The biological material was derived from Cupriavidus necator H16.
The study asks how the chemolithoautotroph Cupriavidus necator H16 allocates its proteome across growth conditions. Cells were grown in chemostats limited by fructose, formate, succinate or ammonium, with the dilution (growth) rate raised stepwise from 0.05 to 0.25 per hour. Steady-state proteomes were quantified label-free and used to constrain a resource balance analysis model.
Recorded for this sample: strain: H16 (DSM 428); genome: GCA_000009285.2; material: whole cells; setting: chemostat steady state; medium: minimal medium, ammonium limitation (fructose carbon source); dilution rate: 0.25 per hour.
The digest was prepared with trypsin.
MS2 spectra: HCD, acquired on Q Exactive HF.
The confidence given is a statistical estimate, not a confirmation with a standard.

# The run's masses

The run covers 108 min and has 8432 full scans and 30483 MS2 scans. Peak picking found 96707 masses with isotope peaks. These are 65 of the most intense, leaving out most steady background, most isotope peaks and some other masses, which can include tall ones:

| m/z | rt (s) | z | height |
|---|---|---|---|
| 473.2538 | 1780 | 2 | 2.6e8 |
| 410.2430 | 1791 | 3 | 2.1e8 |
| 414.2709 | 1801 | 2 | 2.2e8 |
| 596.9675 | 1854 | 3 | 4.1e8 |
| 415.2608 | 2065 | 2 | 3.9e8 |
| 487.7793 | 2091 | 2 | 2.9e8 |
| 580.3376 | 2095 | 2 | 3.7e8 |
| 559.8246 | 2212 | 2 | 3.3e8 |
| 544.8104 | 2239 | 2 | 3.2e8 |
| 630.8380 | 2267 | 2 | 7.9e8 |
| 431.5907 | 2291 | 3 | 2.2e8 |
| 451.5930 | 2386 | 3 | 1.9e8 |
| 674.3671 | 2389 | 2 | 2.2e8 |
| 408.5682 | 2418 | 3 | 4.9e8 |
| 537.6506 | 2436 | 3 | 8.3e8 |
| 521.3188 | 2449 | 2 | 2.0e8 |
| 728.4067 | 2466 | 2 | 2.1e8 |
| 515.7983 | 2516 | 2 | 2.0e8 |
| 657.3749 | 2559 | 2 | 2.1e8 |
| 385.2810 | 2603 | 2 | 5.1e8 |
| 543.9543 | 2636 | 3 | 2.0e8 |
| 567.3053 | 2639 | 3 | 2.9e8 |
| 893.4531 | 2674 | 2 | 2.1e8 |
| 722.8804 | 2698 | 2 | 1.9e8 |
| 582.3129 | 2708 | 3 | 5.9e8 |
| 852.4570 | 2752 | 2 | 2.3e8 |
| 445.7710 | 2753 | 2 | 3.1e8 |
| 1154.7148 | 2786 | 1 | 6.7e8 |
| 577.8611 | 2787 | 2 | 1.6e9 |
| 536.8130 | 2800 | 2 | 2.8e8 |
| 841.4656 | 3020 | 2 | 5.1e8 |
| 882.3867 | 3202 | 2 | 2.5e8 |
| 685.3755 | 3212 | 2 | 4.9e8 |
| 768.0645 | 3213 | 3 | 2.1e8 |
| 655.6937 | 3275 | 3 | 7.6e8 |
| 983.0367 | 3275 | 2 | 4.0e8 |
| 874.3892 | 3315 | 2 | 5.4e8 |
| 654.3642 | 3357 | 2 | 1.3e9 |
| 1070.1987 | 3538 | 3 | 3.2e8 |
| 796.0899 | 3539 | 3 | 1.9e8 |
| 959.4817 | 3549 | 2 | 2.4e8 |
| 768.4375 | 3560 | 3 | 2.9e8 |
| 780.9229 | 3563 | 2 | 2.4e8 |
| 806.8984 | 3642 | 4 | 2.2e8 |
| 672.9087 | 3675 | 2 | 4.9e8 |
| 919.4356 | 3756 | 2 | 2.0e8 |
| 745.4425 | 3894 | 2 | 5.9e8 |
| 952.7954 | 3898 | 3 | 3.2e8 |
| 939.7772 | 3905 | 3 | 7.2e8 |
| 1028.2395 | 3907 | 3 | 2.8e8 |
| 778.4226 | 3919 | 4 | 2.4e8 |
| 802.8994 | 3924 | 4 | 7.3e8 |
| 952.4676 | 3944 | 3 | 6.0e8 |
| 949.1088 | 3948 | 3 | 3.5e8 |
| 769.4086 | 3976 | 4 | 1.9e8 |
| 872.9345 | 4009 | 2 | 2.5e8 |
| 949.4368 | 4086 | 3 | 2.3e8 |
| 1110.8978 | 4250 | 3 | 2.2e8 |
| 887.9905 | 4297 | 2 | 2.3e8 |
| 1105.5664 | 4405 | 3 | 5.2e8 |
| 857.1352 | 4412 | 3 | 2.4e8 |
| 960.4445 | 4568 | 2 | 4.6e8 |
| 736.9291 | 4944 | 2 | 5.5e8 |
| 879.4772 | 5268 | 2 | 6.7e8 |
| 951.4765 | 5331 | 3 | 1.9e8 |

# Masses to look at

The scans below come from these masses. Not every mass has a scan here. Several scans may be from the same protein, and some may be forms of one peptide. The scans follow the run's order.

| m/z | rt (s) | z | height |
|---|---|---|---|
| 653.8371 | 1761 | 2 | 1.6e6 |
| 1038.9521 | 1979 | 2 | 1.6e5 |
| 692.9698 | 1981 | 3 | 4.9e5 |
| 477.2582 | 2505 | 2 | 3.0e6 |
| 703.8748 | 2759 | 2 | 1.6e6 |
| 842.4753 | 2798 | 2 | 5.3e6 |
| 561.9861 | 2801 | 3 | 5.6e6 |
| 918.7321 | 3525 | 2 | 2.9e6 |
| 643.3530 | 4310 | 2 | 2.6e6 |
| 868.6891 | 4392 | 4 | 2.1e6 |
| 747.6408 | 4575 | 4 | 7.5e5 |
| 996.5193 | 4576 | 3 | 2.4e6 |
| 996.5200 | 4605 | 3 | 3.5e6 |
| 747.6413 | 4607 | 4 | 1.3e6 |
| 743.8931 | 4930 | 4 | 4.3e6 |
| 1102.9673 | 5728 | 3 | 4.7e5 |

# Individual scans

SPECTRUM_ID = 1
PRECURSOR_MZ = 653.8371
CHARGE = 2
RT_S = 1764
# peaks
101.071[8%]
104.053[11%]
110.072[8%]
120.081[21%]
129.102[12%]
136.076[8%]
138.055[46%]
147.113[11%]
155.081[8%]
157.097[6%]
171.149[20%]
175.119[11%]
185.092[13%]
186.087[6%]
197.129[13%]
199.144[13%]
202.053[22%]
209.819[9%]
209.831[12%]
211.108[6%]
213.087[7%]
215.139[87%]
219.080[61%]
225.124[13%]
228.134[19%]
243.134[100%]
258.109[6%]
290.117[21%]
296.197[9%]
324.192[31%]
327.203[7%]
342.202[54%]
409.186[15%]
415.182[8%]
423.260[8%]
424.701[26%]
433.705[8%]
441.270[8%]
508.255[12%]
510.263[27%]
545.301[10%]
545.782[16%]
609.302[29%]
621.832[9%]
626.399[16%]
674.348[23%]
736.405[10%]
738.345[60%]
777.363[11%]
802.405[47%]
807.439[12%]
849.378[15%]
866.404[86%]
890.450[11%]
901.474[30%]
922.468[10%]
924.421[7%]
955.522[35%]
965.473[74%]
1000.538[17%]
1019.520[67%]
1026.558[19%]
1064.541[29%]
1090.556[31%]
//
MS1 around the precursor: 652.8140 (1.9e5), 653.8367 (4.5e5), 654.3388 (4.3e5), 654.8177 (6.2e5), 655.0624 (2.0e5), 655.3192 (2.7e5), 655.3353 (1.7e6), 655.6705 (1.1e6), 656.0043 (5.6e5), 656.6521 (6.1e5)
Putative IDs:
1) EIVVQETVM[Oxidation]SR | very strong
From: D-malate dehydrogenase (decarboxylating) (leuB1, Q0KEE4)
Peak identities:
b2: 243.134
a2: 215.139
y7: 866.404
y8: 965.473
y6: 738.345
b3: 342.202
y7-CH4SO: 802.405
b3-H2O: 324.192
y8-CH4SO: 901.474
y5: 609.302
y9: 1064.541
y7-H2O++: 424.701
y6-CH4SO: 674.348
int(VV-CO): 171.149
int(VQ): 228.134
y9-CH4SO: 1000.538
y3: 409.186
y7-NH3: 849.378
int(VV): 199.144
b2-H2O: 225.124
y4: 508.255
y1: 175.119
Imm-M: 104.053
y5-CH4SO: 545.301
y7++: 433.705
b4-H2O: 423.260
b4: 441.270
Imm-Q: 101.071
int(VVQ): 327.203
int(QE): 258.109
Likely co-fragmented peptide: AM[Oxidation]APDATVM[Oxidation]LTR [z=2] - b2 219.080, b3 290.117, y6 736.405, y7 807.439, y8 922.468, y9 1019.520, y10 1090.556

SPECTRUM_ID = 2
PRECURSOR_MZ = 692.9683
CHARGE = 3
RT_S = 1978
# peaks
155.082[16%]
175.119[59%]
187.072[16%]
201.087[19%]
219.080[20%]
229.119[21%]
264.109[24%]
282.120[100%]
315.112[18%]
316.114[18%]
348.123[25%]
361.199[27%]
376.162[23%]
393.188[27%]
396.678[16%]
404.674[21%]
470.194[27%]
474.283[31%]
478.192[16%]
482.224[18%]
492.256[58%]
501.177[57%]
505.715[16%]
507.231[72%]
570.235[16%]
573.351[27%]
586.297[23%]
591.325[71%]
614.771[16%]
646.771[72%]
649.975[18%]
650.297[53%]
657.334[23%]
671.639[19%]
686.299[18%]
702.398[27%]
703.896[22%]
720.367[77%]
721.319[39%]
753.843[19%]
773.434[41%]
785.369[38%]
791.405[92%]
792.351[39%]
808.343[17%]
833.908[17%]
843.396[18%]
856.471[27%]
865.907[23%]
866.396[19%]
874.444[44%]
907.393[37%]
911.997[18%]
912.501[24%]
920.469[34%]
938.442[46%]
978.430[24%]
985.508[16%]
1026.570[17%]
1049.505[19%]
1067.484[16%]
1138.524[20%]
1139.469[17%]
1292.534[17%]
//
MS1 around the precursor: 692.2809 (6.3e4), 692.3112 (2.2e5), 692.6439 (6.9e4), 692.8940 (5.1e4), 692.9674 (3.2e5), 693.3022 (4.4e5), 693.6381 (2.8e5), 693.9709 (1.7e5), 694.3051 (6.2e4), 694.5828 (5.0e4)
Putative IDs:
1) EGELAGEVPGC[Carbamidomethyl]ADAAAM[Oxidation]QER | very strong
From: ABC-type transporter, ATPase component: CUT2 family, fructose specific (frcA, Q0K139)
Peak identities:
y12++: 646.771
y1: 175.119
int(PGC[Carbamidomethyl]AD): 501.177
y5: 650.297
b8: 785.369
y8: 907.393
y9: 978.430
y6-CH4SO: 657.334
y5-CH4SO: 586.297
p-CH4SO+++: 671.639
b3: 316.114
b5-H2O: 482.224
b7: 686.299
y8-CH4SO: 843.396
int(PGC[Carbamidomethyl]): 315.112
y12: 1292.534
b2: 187.072
y12-CH4SO++: 614.771

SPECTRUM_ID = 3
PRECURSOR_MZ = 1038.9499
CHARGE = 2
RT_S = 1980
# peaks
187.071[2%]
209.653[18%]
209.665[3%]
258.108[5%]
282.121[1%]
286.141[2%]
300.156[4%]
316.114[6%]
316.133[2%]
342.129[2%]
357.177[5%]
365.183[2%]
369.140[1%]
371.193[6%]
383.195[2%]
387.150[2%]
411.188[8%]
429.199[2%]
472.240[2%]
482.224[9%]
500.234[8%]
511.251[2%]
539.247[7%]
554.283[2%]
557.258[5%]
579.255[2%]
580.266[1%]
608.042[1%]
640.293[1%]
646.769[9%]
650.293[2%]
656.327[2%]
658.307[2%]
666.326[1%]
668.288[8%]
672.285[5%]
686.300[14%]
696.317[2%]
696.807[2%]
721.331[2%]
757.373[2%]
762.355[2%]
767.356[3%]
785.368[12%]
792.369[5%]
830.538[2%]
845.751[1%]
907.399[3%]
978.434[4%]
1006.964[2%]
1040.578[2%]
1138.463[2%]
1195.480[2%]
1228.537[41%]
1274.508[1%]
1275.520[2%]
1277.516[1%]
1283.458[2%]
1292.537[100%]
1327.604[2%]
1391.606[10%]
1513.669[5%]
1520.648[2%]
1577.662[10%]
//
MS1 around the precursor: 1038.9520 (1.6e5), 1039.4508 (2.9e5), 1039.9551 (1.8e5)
Same neutral mass as scan 2, at another charge and at about the same time. The peaks in common include that scan's b3, b7, b8, y5, y8, y9, y12 and y12++.
Putative IDs:
1) EGELAGEVPGC[Carbamidomethyl]ADAAAM[Oxidation]QER | very strong
From: ABC-type transporter, ATPase component: CUT2 family, fructose specific (frcA, Q0K139)
Peak identities:
y12: 1292.537
y12-CH4SO: 1228.537
b7: 686.300
b8: 785.368
y15: 1577.662
y13: 1391.606
y12++: 646.769
b5-H2O: 482.224
b7-H2O: 668.288
b5: 500.234
b4-H2O: 411.188
b6-H2O: 539.247
b3: 316.114
int(GELA): 371.193
y15-CH4SO: 1513.669
y7: 792.369
int(QE): 258.108
b6: 557.258
int(AGEV): 357.177
y9: 978.434
int(GEL): 300.156
y8: 907.399
b8-H2O: 767.356
y11: 1195.480
a5: 472.240
a7: 658.307
y6: 721.331
a8: 757.373
y4: 579.255
y10: 1138.463
y14: 1520.648
y5: 650.293
int(GEVP): 383.195
b2: 187.071
y13-CH4SO: 1327.604
int(GEV): 286.141
y12-NH3: 1275.520
b4: 429.199

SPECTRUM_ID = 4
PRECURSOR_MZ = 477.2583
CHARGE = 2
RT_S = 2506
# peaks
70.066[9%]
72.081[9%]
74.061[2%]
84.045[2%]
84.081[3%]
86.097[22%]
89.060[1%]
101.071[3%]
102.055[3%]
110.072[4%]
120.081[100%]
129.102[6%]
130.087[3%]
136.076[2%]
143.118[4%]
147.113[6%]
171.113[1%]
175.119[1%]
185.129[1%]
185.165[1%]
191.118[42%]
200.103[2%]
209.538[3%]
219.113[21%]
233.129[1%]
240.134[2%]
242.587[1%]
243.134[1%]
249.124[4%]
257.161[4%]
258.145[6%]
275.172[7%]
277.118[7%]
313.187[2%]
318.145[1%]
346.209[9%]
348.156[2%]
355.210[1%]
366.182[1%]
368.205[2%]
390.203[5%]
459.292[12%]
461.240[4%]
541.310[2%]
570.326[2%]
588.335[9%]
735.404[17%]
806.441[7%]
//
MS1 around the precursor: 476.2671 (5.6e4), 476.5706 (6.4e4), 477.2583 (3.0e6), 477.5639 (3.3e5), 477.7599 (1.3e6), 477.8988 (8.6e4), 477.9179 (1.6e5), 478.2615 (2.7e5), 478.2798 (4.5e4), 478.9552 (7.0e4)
Putative IDs:
1) FAFELAQK | very strong
From: D-malate dehydrogenase (decarboxylating) (leuB1, Q0KEE4)
Peak identities:
Imm-F: 120.081
a2: 191.118
Imm-L/I: 86.097
b2: 219.113
y6: 735.404
y4: 459.292
y3: 346.209
y5: 588.335
int(FE): 277.118
y2: 275.172
y7: 806.441
y1: 147.113
y2-NH3: 258.145
y1-H2O: 129.102
int(FEL): 390.203
int(FE-CO): 249.124
y2-H2O: 257.161
int(AFEL): 461.240
y1-NH3: 130.087
Imm-E: 102.055
Imm-Q: 101.071
Imm-K-NH3: 84.081
Imm-E-H2O: 84.045
int(AQ): 200.103
y6++: 368.205
int(AFE): 348.156
int(LAQ): 313.187
y5-H2O: 570.326
b3: 366.182
int(LA): 185.129
int(EL): 243.134

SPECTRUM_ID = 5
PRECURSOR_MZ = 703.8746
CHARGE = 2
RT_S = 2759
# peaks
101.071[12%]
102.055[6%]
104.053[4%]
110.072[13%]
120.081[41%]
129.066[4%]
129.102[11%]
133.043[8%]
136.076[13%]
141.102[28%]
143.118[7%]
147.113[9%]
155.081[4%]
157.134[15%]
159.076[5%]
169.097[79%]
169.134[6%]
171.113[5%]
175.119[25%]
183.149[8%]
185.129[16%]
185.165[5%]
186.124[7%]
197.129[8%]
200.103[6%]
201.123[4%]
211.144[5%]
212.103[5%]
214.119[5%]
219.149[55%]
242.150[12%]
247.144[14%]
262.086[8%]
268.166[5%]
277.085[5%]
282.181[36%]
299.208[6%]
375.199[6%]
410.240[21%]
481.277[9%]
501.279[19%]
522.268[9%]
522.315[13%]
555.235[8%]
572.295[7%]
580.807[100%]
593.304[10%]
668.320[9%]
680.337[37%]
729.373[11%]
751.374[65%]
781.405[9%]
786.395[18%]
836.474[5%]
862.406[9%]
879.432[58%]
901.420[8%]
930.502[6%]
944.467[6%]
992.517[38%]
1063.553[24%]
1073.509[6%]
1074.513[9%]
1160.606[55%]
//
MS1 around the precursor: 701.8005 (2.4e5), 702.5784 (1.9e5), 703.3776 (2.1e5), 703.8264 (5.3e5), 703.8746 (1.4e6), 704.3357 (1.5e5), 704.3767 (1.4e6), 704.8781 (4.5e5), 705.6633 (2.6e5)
Putative IDs:
1) FVPALQASAFAER | very strong
From: Glucokinase (glk, Q0JY28)
Peak identities:
y11++: 580.807
int(PA): 169.097
y7: 751.374
y8: 879.432
a2: 219.149
y11: 1160.606
Imm-F: 120.081
y9: 992.517
y6: 680.337
int(PAL): 282.181
int(PA-CO): 141.102
y1: 175.119
y10: 1063.553
int(PALQ): 410.240
int(AL): 185.129
int(AL-CO): 157.134
b2: 247.144
int(LQ): 242.150
Imm-Q: 101.071
y5: 593.304
y8-NH3: 862.406
y4: 522.268
int(PALQA): 481.277
int(VP): 197.129
y11-NH3++: 572.295
int(QA): 200.103
Imm-E: 102.055
y3: 375.199
int(VP-CO): 169.134
int(VPA): 268.166
int(AS): 159.076

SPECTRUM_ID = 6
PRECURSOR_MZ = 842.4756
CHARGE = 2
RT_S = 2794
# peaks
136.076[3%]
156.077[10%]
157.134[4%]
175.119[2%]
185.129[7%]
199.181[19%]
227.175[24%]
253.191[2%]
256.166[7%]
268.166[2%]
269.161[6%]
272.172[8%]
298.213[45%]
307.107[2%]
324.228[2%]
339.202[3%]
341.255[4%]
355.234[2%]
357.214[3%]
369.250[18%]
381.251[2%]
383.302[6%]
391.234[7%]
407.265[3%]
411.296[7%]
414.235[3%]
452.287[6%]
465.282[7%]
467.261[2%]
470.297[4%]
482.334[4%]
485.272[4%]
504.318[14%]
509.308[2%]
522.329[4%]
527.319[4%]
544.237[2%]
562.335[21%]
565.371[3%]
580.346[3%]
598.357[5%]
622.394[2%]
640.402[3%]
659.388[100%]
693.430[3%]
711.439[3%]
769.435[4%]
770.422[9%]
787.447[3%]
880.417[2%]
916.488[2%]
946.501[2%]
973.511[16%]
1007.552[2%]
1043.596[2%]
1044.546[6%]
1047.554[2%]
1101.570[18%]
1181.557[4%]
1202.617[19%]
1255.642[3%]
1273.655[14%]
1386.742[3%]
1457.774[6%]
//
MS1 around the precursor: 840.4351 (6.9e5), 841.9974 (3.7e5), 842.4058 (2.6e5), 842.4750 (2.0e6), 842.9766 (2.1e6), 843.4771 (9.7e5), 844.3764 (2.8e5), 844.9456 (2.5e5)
Putative IDs:
1) IIALATGAGEQPPPVLH | very strong
From: ABC-type transporter, ATPase component: CUT2 family, fructose specific (frcA, Q0K139)
Peak identities:
y6: 659.388
b3: 298.213
b2: 227.175
y5: 562.335
y12: 1202.617
a2: 199.181
int(IALA): 369.250
y11: 1101.570
y9: 973.511
y13: 1273.655
int(PPPVL): 504.318
y1: 156.077
y7-NH3: 770.422
b4: 411.296
int(ALA): 256.166
int(IA): 185.129
int(PPPV): 391.234
y4: 465.282
y10: 1044.546
y2: 269.161
y15: 1457.774
a4: 383.302
int(IA-CO): 157.134
b5: 482.334
int(ALAT): 357.214
b8: 711.439
y14: 1386.742
b8-H2O: 693.430
int(PPVL): 407.265
y13-H2O: 1255.642
b7: 640.402
b6-H2O: 565.371
y7: 787.447
b7-H2O: 622.394
b11-H2O: 1007.552
y8: 916.488

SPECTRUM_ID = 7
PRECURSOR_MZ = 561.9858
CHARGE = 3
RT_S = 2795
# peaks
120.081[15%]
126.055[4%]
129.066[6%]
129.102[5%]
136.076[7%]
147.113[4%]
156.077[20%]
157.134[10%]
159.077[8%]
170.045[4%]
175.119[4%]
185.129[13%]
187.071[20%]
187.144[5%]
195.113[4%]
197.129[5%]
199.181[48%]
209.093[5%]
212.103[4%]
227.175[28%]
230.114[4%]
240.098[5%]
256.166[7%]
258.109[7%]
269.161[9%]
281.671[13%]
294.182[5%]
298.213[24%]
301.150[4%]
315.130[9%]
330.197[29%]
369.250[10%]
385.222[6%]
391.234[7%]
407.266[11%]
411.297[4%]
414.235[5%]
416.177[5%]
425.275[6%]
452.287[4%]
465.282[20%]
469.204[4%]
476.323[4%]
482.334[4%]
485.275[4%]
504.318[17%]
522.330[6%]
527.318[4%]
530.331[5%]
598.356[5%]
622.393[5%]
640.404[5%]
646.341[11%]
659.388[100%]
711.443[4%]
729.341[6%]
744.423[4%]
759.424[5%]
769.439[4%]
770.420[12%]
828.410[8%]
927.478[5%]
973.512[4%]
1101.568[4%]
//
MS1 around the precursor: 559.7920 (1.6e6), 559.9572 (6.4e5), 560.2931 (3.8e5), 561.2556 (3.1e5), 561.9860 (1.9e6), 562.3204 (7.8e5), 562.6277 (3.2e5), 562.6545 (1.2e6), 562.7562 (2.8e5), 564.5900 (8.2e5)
Same neutral mass as scan 6, in a different charge state and at about the same time. The peaks in common include scan 6's b7, b8, y1, y2, y4, y6, y9 and y11.
Putative IDs:
1) IIALATGAGEQPPPVLH | very strong
From: ABC-type transporter, ATPase component: CUT2 family, fructose specific (frcA, Q0K139)
Peak identities:
y6: 659.388
a2: 199.181
y6++: 330.197
b2: 227.175
b3: 298.213
y1: 156.077
int(GE): 187.071
y4: 465.282
int(PPPVL): 504.318
int(IA): 185.129
y5++: 281.671
y7-NH3: 770.420
int(PPVL): 407.266
int(IA-CO): 157.134
int(IALA): 369.250
y2: 269.161
int(GEQ): 315.130
int(TG): 159.077
int(PPPV): 391.234
int(ALA): 256.166
int(EQ): 258.109
int(GA): 129.066
int(PPV): 294.182
int(PV): 197.129
int(EQ-H2O): 240.098
b7: 640.404
b7-H2O: 622.393
int(PP): 195.113
b4: 411.297
y9: 973.512
int(ATG): 230.114
int(ATG-H2O): 212.103
b5: 482.334
b8: 711.443
int(ATGA): 301.150
y11: 1101.568

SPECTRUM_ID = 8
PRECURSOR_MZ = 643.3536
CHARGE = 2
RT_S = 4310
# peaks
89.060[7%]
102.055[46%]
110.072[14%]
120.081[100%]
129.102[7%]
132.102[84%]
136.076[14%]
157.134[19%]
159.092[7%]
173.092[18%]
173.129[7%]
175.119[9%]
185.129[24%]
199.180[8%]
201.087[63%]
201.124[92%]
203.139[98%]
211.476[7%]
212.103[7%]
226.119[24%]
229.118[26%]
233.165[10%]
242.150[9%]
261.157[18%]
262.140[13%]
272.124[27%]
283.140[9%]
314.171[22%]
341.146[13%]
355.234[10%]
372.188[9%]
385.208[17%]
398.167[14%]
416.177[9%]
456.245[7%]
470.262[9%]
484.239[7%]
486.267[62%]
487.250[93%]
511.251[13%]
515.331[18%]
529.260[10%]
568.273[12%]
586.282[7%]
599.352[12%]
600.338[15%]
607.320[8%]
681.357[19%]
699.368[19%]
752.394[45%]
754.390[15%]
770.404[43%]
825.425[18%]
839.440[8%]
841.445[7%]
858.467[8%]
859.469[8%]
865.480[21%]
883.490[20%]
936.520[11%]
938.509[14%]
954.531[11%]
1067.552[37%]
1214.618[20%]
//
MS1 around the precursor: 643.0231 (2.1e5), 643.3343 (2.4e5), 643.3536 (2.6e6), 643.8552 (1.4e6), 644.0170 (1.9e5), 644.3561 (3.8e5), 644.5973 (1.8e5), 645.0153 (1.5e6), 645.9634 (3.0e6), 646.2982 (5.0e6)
Putative IDs:
1) AGTADLGLAIAEAL | very strong
From: D-malate dehydrogenase (decarboxylating) (leuB1, Q0KEE4)
Peak identities:
y2: 203.139
y1: 132.102
Imm-E: 102.055
b9-H2O: 752.394
b9: 770.404
int(AEA): 272.124
y2-H2O: 185.129
y3-H2O: 314.171
b10-H2O: 865.480
b10: 883.490
b8: 699.368
b8-H2O: 681.357
y4-H2O: 385.208
b5-H2O: 398.167
b6-H2O: 511.251
b7-H2O: 568.273
b11-H2O: 936.520
b11: 954.531
b6: 529.260
int(LGLA): 355.234
int(GLA): 242.150
b5: 416.177
b4-H2O: 283.140
b3-H2O: 212.103
b7: 586.282

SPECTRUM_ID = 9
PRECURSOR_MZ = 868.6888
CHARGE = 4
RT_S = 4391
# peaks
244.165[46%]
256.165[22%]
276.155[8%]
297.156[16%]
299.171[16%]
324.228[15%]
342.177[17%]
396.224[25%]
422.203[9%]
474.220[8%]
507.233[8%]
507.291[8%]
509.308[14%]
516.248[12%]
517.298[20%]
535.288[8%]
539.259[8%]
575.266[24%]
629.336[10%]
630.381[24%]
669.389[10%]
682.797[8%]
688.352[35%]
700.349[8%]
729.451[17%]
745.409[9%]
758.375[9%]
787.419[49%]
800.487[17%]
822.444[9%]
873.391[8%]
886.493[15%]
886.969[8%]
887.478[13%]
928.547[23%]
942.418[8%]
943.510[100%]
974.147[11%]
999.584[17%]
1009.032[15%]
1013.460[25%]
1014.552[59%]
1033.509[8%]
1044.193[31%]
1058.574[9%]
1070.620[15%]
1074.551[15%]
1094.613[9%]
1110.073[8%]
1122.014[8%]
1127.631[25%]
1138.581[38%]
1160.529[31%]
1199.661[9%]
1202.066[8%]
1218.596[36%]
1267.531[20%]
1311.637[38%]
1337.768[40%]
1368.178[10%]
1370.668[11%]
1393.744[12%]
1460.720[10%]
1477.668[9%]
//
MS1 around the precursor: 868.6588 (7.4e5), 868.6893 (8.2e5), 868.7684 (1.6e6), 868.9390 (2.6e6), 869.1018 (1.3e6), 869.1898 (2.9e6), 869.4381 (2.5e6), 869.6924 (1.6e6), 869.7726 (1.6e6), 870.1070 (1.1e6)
Putative IDs:
1) GVANPIGQIWC[Carbamidomethyl]GAMMLEHLGHEAAGAAVLGAIEK | very strong
From: D-malate dehydrogenase (decarboxylating) (leuB1, Q0KEE4)
Peak identities:
y19++: 943.510
y25++: 1311.637
y23++: 1138.581
y24++: 1218.596
y30+++: 1044.193
int(ANPI): 396.224
y6: 630.381
y10: 928.547
y5: 517.298
y8: 800.487
b4: 342.177
y11: 999.584
y7: 729.451
int(IGQ): 299.171
y21++: 1074.551
y20++: 1009.032
y12: 1070.620
int(PIGQI): 509.308
y18++ 13C: 887.478
y15: 1393.744
y28+++: 974.147
y28++: 1460.720
y26++: 1368.178
y13: 1199.661
b5-NH3: 422.203
y16-NH3++: 745.409
y17++: 822.444
y18++: 886.969
b6-NH3: 535.288
y22++: 1110.073
y2: 276.155

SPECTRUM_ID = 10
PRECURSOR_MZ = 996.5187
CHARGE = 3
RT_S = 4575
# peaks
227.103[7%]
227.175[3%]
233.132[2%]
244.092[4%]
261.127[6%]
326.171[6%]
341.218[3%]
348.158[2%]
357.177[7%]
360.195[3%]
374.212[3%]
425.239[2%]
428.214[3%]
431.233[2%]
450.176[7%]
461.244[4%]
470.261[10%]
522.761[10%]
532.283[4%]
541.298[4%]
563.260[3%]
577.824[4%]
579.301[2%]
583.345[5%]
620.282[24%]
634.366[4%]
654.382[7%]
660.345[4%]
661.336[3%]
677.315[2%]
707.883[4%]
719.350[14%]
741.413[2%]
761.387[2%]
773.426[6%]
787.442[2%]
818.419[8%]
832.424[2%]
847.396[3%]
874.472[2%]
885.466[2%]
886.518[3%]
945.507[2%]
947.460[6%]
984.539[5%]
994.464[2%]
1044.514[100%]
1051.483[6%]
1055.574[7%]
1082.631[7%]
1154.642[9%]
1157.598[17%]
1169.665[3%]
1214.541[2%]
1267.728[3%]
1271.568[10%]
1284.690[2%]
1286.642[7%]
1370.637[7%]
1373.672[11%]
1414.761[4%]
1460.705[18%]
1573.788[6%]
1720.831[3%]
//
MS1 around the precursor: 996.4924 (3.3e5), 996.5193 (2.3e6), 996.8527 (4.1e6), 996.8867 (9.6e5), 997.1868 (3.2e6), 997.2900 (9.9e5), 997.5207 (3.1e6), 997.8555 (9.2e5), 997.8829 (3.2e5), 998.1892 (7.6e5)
Putative IDs:
1) LINELASSGVAVLM[Oxidation]ISSELPEVVGLC[Carbamidomethyl]DR | very strong
From: ABC-type transporter, ATPase component: CUT2 family, fructose specific (frcA, Q0K139)
Peak identities:
y9: 1044.514
y5: 620.282
y13: 1460.705
y10: 1157.598
y6: 719.350
y12: 1373.672
y9++: 522.761
b4: 470.261
b12: 1154.642
y7: 818.419
y11: 1286.642
y3: 450.176
b11: 1055.574
b6: 654.382
int(PE): 227.103
int(INE): 357.177
int(LM[Oxidation]): 261.127
int(PEV): 326.171
y14: 1573.788
y8: 947.460
b10: 984.539
b5: 583.345
int(LM[Oxidation]IS): 461.244
b14: 1414.761
int(NE): 244.092
y4: 563.260
b13: 1267.728
b2: 227.175
int(LM[Oxidation]I): 374.212
b3: 341.218
int(NELA): 428.214
int(VLM[Oxidation]): 360.195
y15: 1720.831
b7: 741.413
int(PEVV): 425.239
int(AVLM[Oxidation]): 431.233
b9: 885.466
int(M[Oxidation]IS): 348.158
y10++: 579.301
int(LM[Oxidation]-CO): 233.132

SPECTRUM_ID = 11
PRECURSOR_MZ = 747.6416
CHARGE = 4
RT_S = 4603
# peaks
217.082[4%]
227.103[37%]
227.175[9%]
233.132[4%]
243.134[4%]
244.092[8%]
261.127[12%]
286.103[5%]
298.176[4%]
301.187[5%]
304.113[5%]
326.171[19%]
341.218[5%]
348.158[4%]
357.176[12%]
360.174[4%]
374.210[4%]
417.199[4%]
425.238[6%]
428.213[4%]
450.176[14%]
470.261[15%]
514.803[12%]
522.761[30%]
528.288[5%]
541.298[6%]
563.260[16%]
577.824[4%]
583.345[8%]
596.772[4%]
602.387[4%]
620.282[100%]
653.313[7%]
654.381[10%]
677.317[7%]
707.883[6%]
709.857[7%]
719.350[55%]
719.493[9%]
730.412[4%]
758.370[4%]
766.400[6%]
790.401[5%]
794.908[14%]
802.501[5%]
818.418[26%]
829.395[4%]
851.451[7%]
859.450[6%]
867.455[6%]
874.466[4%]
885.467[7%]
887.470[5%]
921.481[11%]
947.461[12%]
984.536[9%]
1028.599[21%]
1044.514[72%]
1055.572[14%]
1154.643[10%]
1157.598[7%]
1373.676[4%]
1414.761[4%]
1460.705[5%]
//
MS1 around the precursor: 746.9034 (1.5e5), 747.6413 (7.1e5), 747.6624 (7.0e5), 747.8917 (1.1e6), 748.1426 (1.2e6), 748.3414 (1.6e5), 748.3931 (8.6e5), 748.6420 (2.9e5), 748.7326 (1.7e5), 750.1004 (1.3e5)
Same neutral mass as scan 10, in a different charge state and at about the same time. The peaks in common include scan 10's y6, y7, y8, y9, y9++, y10, y12 and y13.
Putative IDs:
1) LINELASSGVAVLM[Oxidation]ISSELPEVVGLC[Carbamidomethyl]DR | very strong
From: ABC-type transporter, ATPase component: CUT2 family, fructose specific (frcA, Q0K139)
Peak identities:
y5: 620.282
y9: 1044.514
y6: 719.350
int(PE): 227.103
y9++: 522.761
y7: 818.418
int(PEV): 326.171
y4: 563.260
b4: 470.261
y3: 450.176
b11: 1055.572
int(INE): 357.176
y8: 947.461
int(LM[Oxidation]): 261.127
b12: 1154.643
b6: 654.381
b10: 984.536
b2: 227.175
b5: 583.345
int(NE): 244.092
b9: 885.467
y10: 1157.598
b9-H2O: 867.455
int(PEVV): 425.238
int(SSE): 304.113
y13: 1460.705
b3: 341.218
int(SSE-H2O): 286.103
int(EL): 243.134
int(ISSE): 417.199
b14: 1414.761
y12: 1373.676
int(LM[Oxidation]-CO): 233.132
int(SE): 217.082
int(M[Oxidation]IS): 348.158
int(LM[Oxidation]I): 374.210
int(NELA): 428.213

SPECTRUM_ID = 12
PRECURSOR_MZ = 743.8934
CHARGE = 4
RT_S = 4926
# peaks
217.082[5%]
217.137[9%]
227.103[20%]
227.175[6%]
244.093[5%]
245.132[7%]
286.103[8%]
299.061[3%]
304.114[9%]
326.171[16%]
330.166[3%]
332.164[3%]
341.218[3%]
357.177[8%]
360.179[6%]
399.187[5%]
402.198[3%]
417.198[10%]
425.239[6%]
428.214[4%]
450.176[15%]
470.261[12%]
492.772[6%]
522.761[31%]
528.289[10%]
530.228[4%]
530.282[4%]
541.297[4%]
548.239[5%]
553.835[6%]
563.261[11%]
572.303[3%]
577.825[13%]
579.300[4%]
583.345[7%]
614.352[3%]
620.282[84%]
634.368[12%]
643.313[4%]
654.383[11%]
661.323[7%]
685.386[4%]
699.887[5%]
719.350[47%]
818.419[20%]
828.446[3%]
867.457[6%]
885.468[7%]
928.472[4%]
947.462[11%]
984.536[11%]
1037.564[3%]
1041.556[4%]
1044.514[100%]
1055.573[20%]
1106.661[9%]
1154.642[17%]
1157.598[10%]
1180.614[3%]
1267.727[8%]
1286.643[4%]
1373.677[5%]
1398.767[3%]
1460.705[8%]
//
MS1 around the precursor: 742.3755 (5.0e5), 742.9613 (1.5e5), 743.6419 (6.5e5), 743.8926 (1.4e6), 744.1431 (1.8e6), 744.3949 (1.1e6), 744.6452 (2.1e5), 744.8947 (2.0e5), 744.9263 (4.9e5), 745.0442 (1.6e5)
Putative IDs:
1) LINELASSGVAVLMISSELPEVVGLC[Carbamidomethyl]DR picked at isotope +1 | very strong
From: ABC-type transporter, ATPase component: CUT2 family, fructose specific (frcA, Q0K139)
Peak identities:
y9: 1044.514
y5: 620.282
y6: 719.350
y9++: 522.761
int(PE): 227.103
b11: 1055.573
y7: 818.419
b12: 1154.642
int(PEV): 326.171
y3: 450.176
b4: 470.261
y8: 947.462
y4: 563.261
b10: 984.536
b6: 654.383
int(ISSE): 417.198
y10: 1157.598
int(SSE): 304.114
int(LM-CO): 217.137
y13: 1460.705
b13: 1267.727
int(SSE-H2O): 286.103
int(INE): 357.177
int(LM): 245.132
b9: 885.468
b5: 583.345
int(PEVV): 425.239
b2: 227.175
b9-H2O: 867.457
y6++: 360.179
int(NE): 244.093
y12: 1373.677
int(SE): 217.082
y10++: 579.300
int(NELA): 428.214
y11: 1286.643
b3: 341.218
b11-H2O: 1037.564
b8: 828.446
int(SEL): 330.166
b14: 1398.767
int(MIS): 332.164

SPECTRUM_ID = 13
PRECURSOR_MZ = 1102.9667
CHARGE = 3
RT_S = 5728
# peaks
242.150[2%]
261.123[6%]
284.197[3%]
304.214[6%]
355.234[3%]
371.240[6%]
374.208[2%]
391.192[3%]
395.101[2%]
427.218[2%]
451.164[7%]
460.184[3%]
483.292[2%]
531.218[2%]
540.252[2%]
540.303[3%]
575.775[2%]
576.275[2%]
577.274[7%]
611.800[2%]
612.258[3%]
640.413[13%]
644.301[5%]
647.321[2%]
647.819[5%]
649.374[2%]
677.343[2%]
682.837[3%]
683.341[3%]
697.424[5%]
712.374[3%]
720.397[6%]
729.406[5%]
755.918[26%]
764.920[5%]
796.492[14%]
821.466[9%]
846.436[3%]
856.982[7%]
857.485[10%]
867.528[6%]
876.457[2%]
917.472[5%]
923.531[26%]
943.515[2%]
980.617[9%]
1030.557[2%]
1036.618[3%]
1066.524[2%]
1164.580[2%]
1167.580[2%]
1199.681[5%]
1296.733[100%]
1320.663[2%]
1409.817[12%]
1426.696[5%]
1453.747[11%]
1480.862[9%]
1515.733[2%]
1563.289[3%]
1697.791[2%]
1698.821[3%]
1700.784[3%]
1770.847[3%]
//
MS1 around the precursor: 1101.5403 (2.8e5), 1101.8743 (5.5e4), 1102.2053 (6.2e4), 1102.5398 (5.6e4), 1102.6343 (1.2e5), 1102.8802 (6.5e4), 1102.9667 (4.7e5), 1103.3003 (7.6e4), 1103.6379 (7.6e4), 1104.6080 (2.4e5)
Putative IDs:
1) ALGLQTLVAINDFTALALALPYLPADGLVPVR picked at isotope +1 | strong
From: Glucokinase (glk, Q0JY28)
Peak identities:
y12: 1296.733
y9: 923.531
b8: 796.492
y6: 640.413
y13: 1409.817
y14: 1480.862
b10: 980.617
y3: 371.240
b9: 867.528
int(PY): 261.123
b7: 697.424
y11: 1199.681
int(LGL): 284.197
b4: 355.234
y10: 1036.618
b3: 242.150
int(LPY): 374.208
b5: 483.292

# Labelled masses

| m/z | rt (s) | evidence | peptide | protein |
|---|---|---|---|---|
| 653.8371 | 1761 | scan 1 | EIVVQETVM[Oxidation]SR | leuB1 |
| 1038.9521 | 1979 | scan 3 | EGELAGEVPGC[Carbamidomethyl]ADAAAM[Oxidation]QER | frcA |
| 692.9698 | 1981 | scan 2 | EGELAGEVPGC[Carbamidomethyl]ADAAAM[Oxidation]QER | frcA |
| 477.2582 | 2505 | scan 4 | FAFELAQK | leuB1 |
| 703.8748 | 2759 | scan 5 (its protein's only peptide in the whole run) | FVPALQASAFAER | glk (rests on one peptide) |
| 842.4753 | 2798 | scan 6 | IIALATGAGEQPPPVLH | frcA |
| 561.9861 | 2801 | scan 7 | IIALATGAGEQPPPVLH | frcA |
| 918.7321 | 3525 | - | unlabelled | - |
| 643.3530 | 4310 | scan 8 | AGTADLGLAIAEAL | leuB1 |
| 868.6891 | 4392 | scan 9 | GVANPIGQIWC[Carbamidomethyl]GAMMLEHLGHEAAGAAVLGAIEK | leuB1 |
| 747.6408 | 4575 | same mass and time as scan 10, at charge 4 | LINELASSGVAVLM[Oxidation]ISSELPEVVGLC[Carbamidomethyl]DR | frcA |
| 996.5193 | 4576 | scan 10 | LINELASSGVAVLM[Oxidation]ISSELPEVVGLC[Carbamidomethyl]DR | frcA |
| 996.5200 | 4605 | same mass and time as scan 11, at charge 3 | LINELASSGVAVLM[Oxidation]ISSELPEVVGLC[Carbamidomethyl]DR | frcA |
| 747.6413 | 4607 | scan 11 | LINELASSGVAVLM[Oxidation]ISSELPEVVGLC[Carbamidomethyl]DR | frcA |
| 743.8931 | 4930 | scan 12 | LINELASSGVAVLMISSELPEVVGLC[Carbamidomethyl]DR picked at isotope +1 | frcA |
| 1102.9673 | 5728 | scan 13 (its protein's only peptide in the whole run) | ALGLQTLVAINDFTALALALPYLPADGLVPVR picked at isotope +1 | glk (rests on one peptide) |

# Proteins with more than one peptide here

- Scans 1, 4, 8 and 9: 4 peptides of D-malate dehydrogenase (decarboxylating) (leuB1, Q0KEE4). These scans cover residues 153-163, 172-179, 292-325 and 344-357 of its 357 residues.
- Scans 2, 3, 6, 7, 10, 11 and 12: 3 peptides of ABC-type transporter, ATPase component: CUT2 family, fructose specific (frcA, Q0K139). These scans cover residues 462-489 and 495-531 of its 531 residues.
- Scans 5 and 13: 2 peptides of Glucokinase (glk, Q0JY28). These scans cover residues 100-131 and 281-293 of its 337 residues.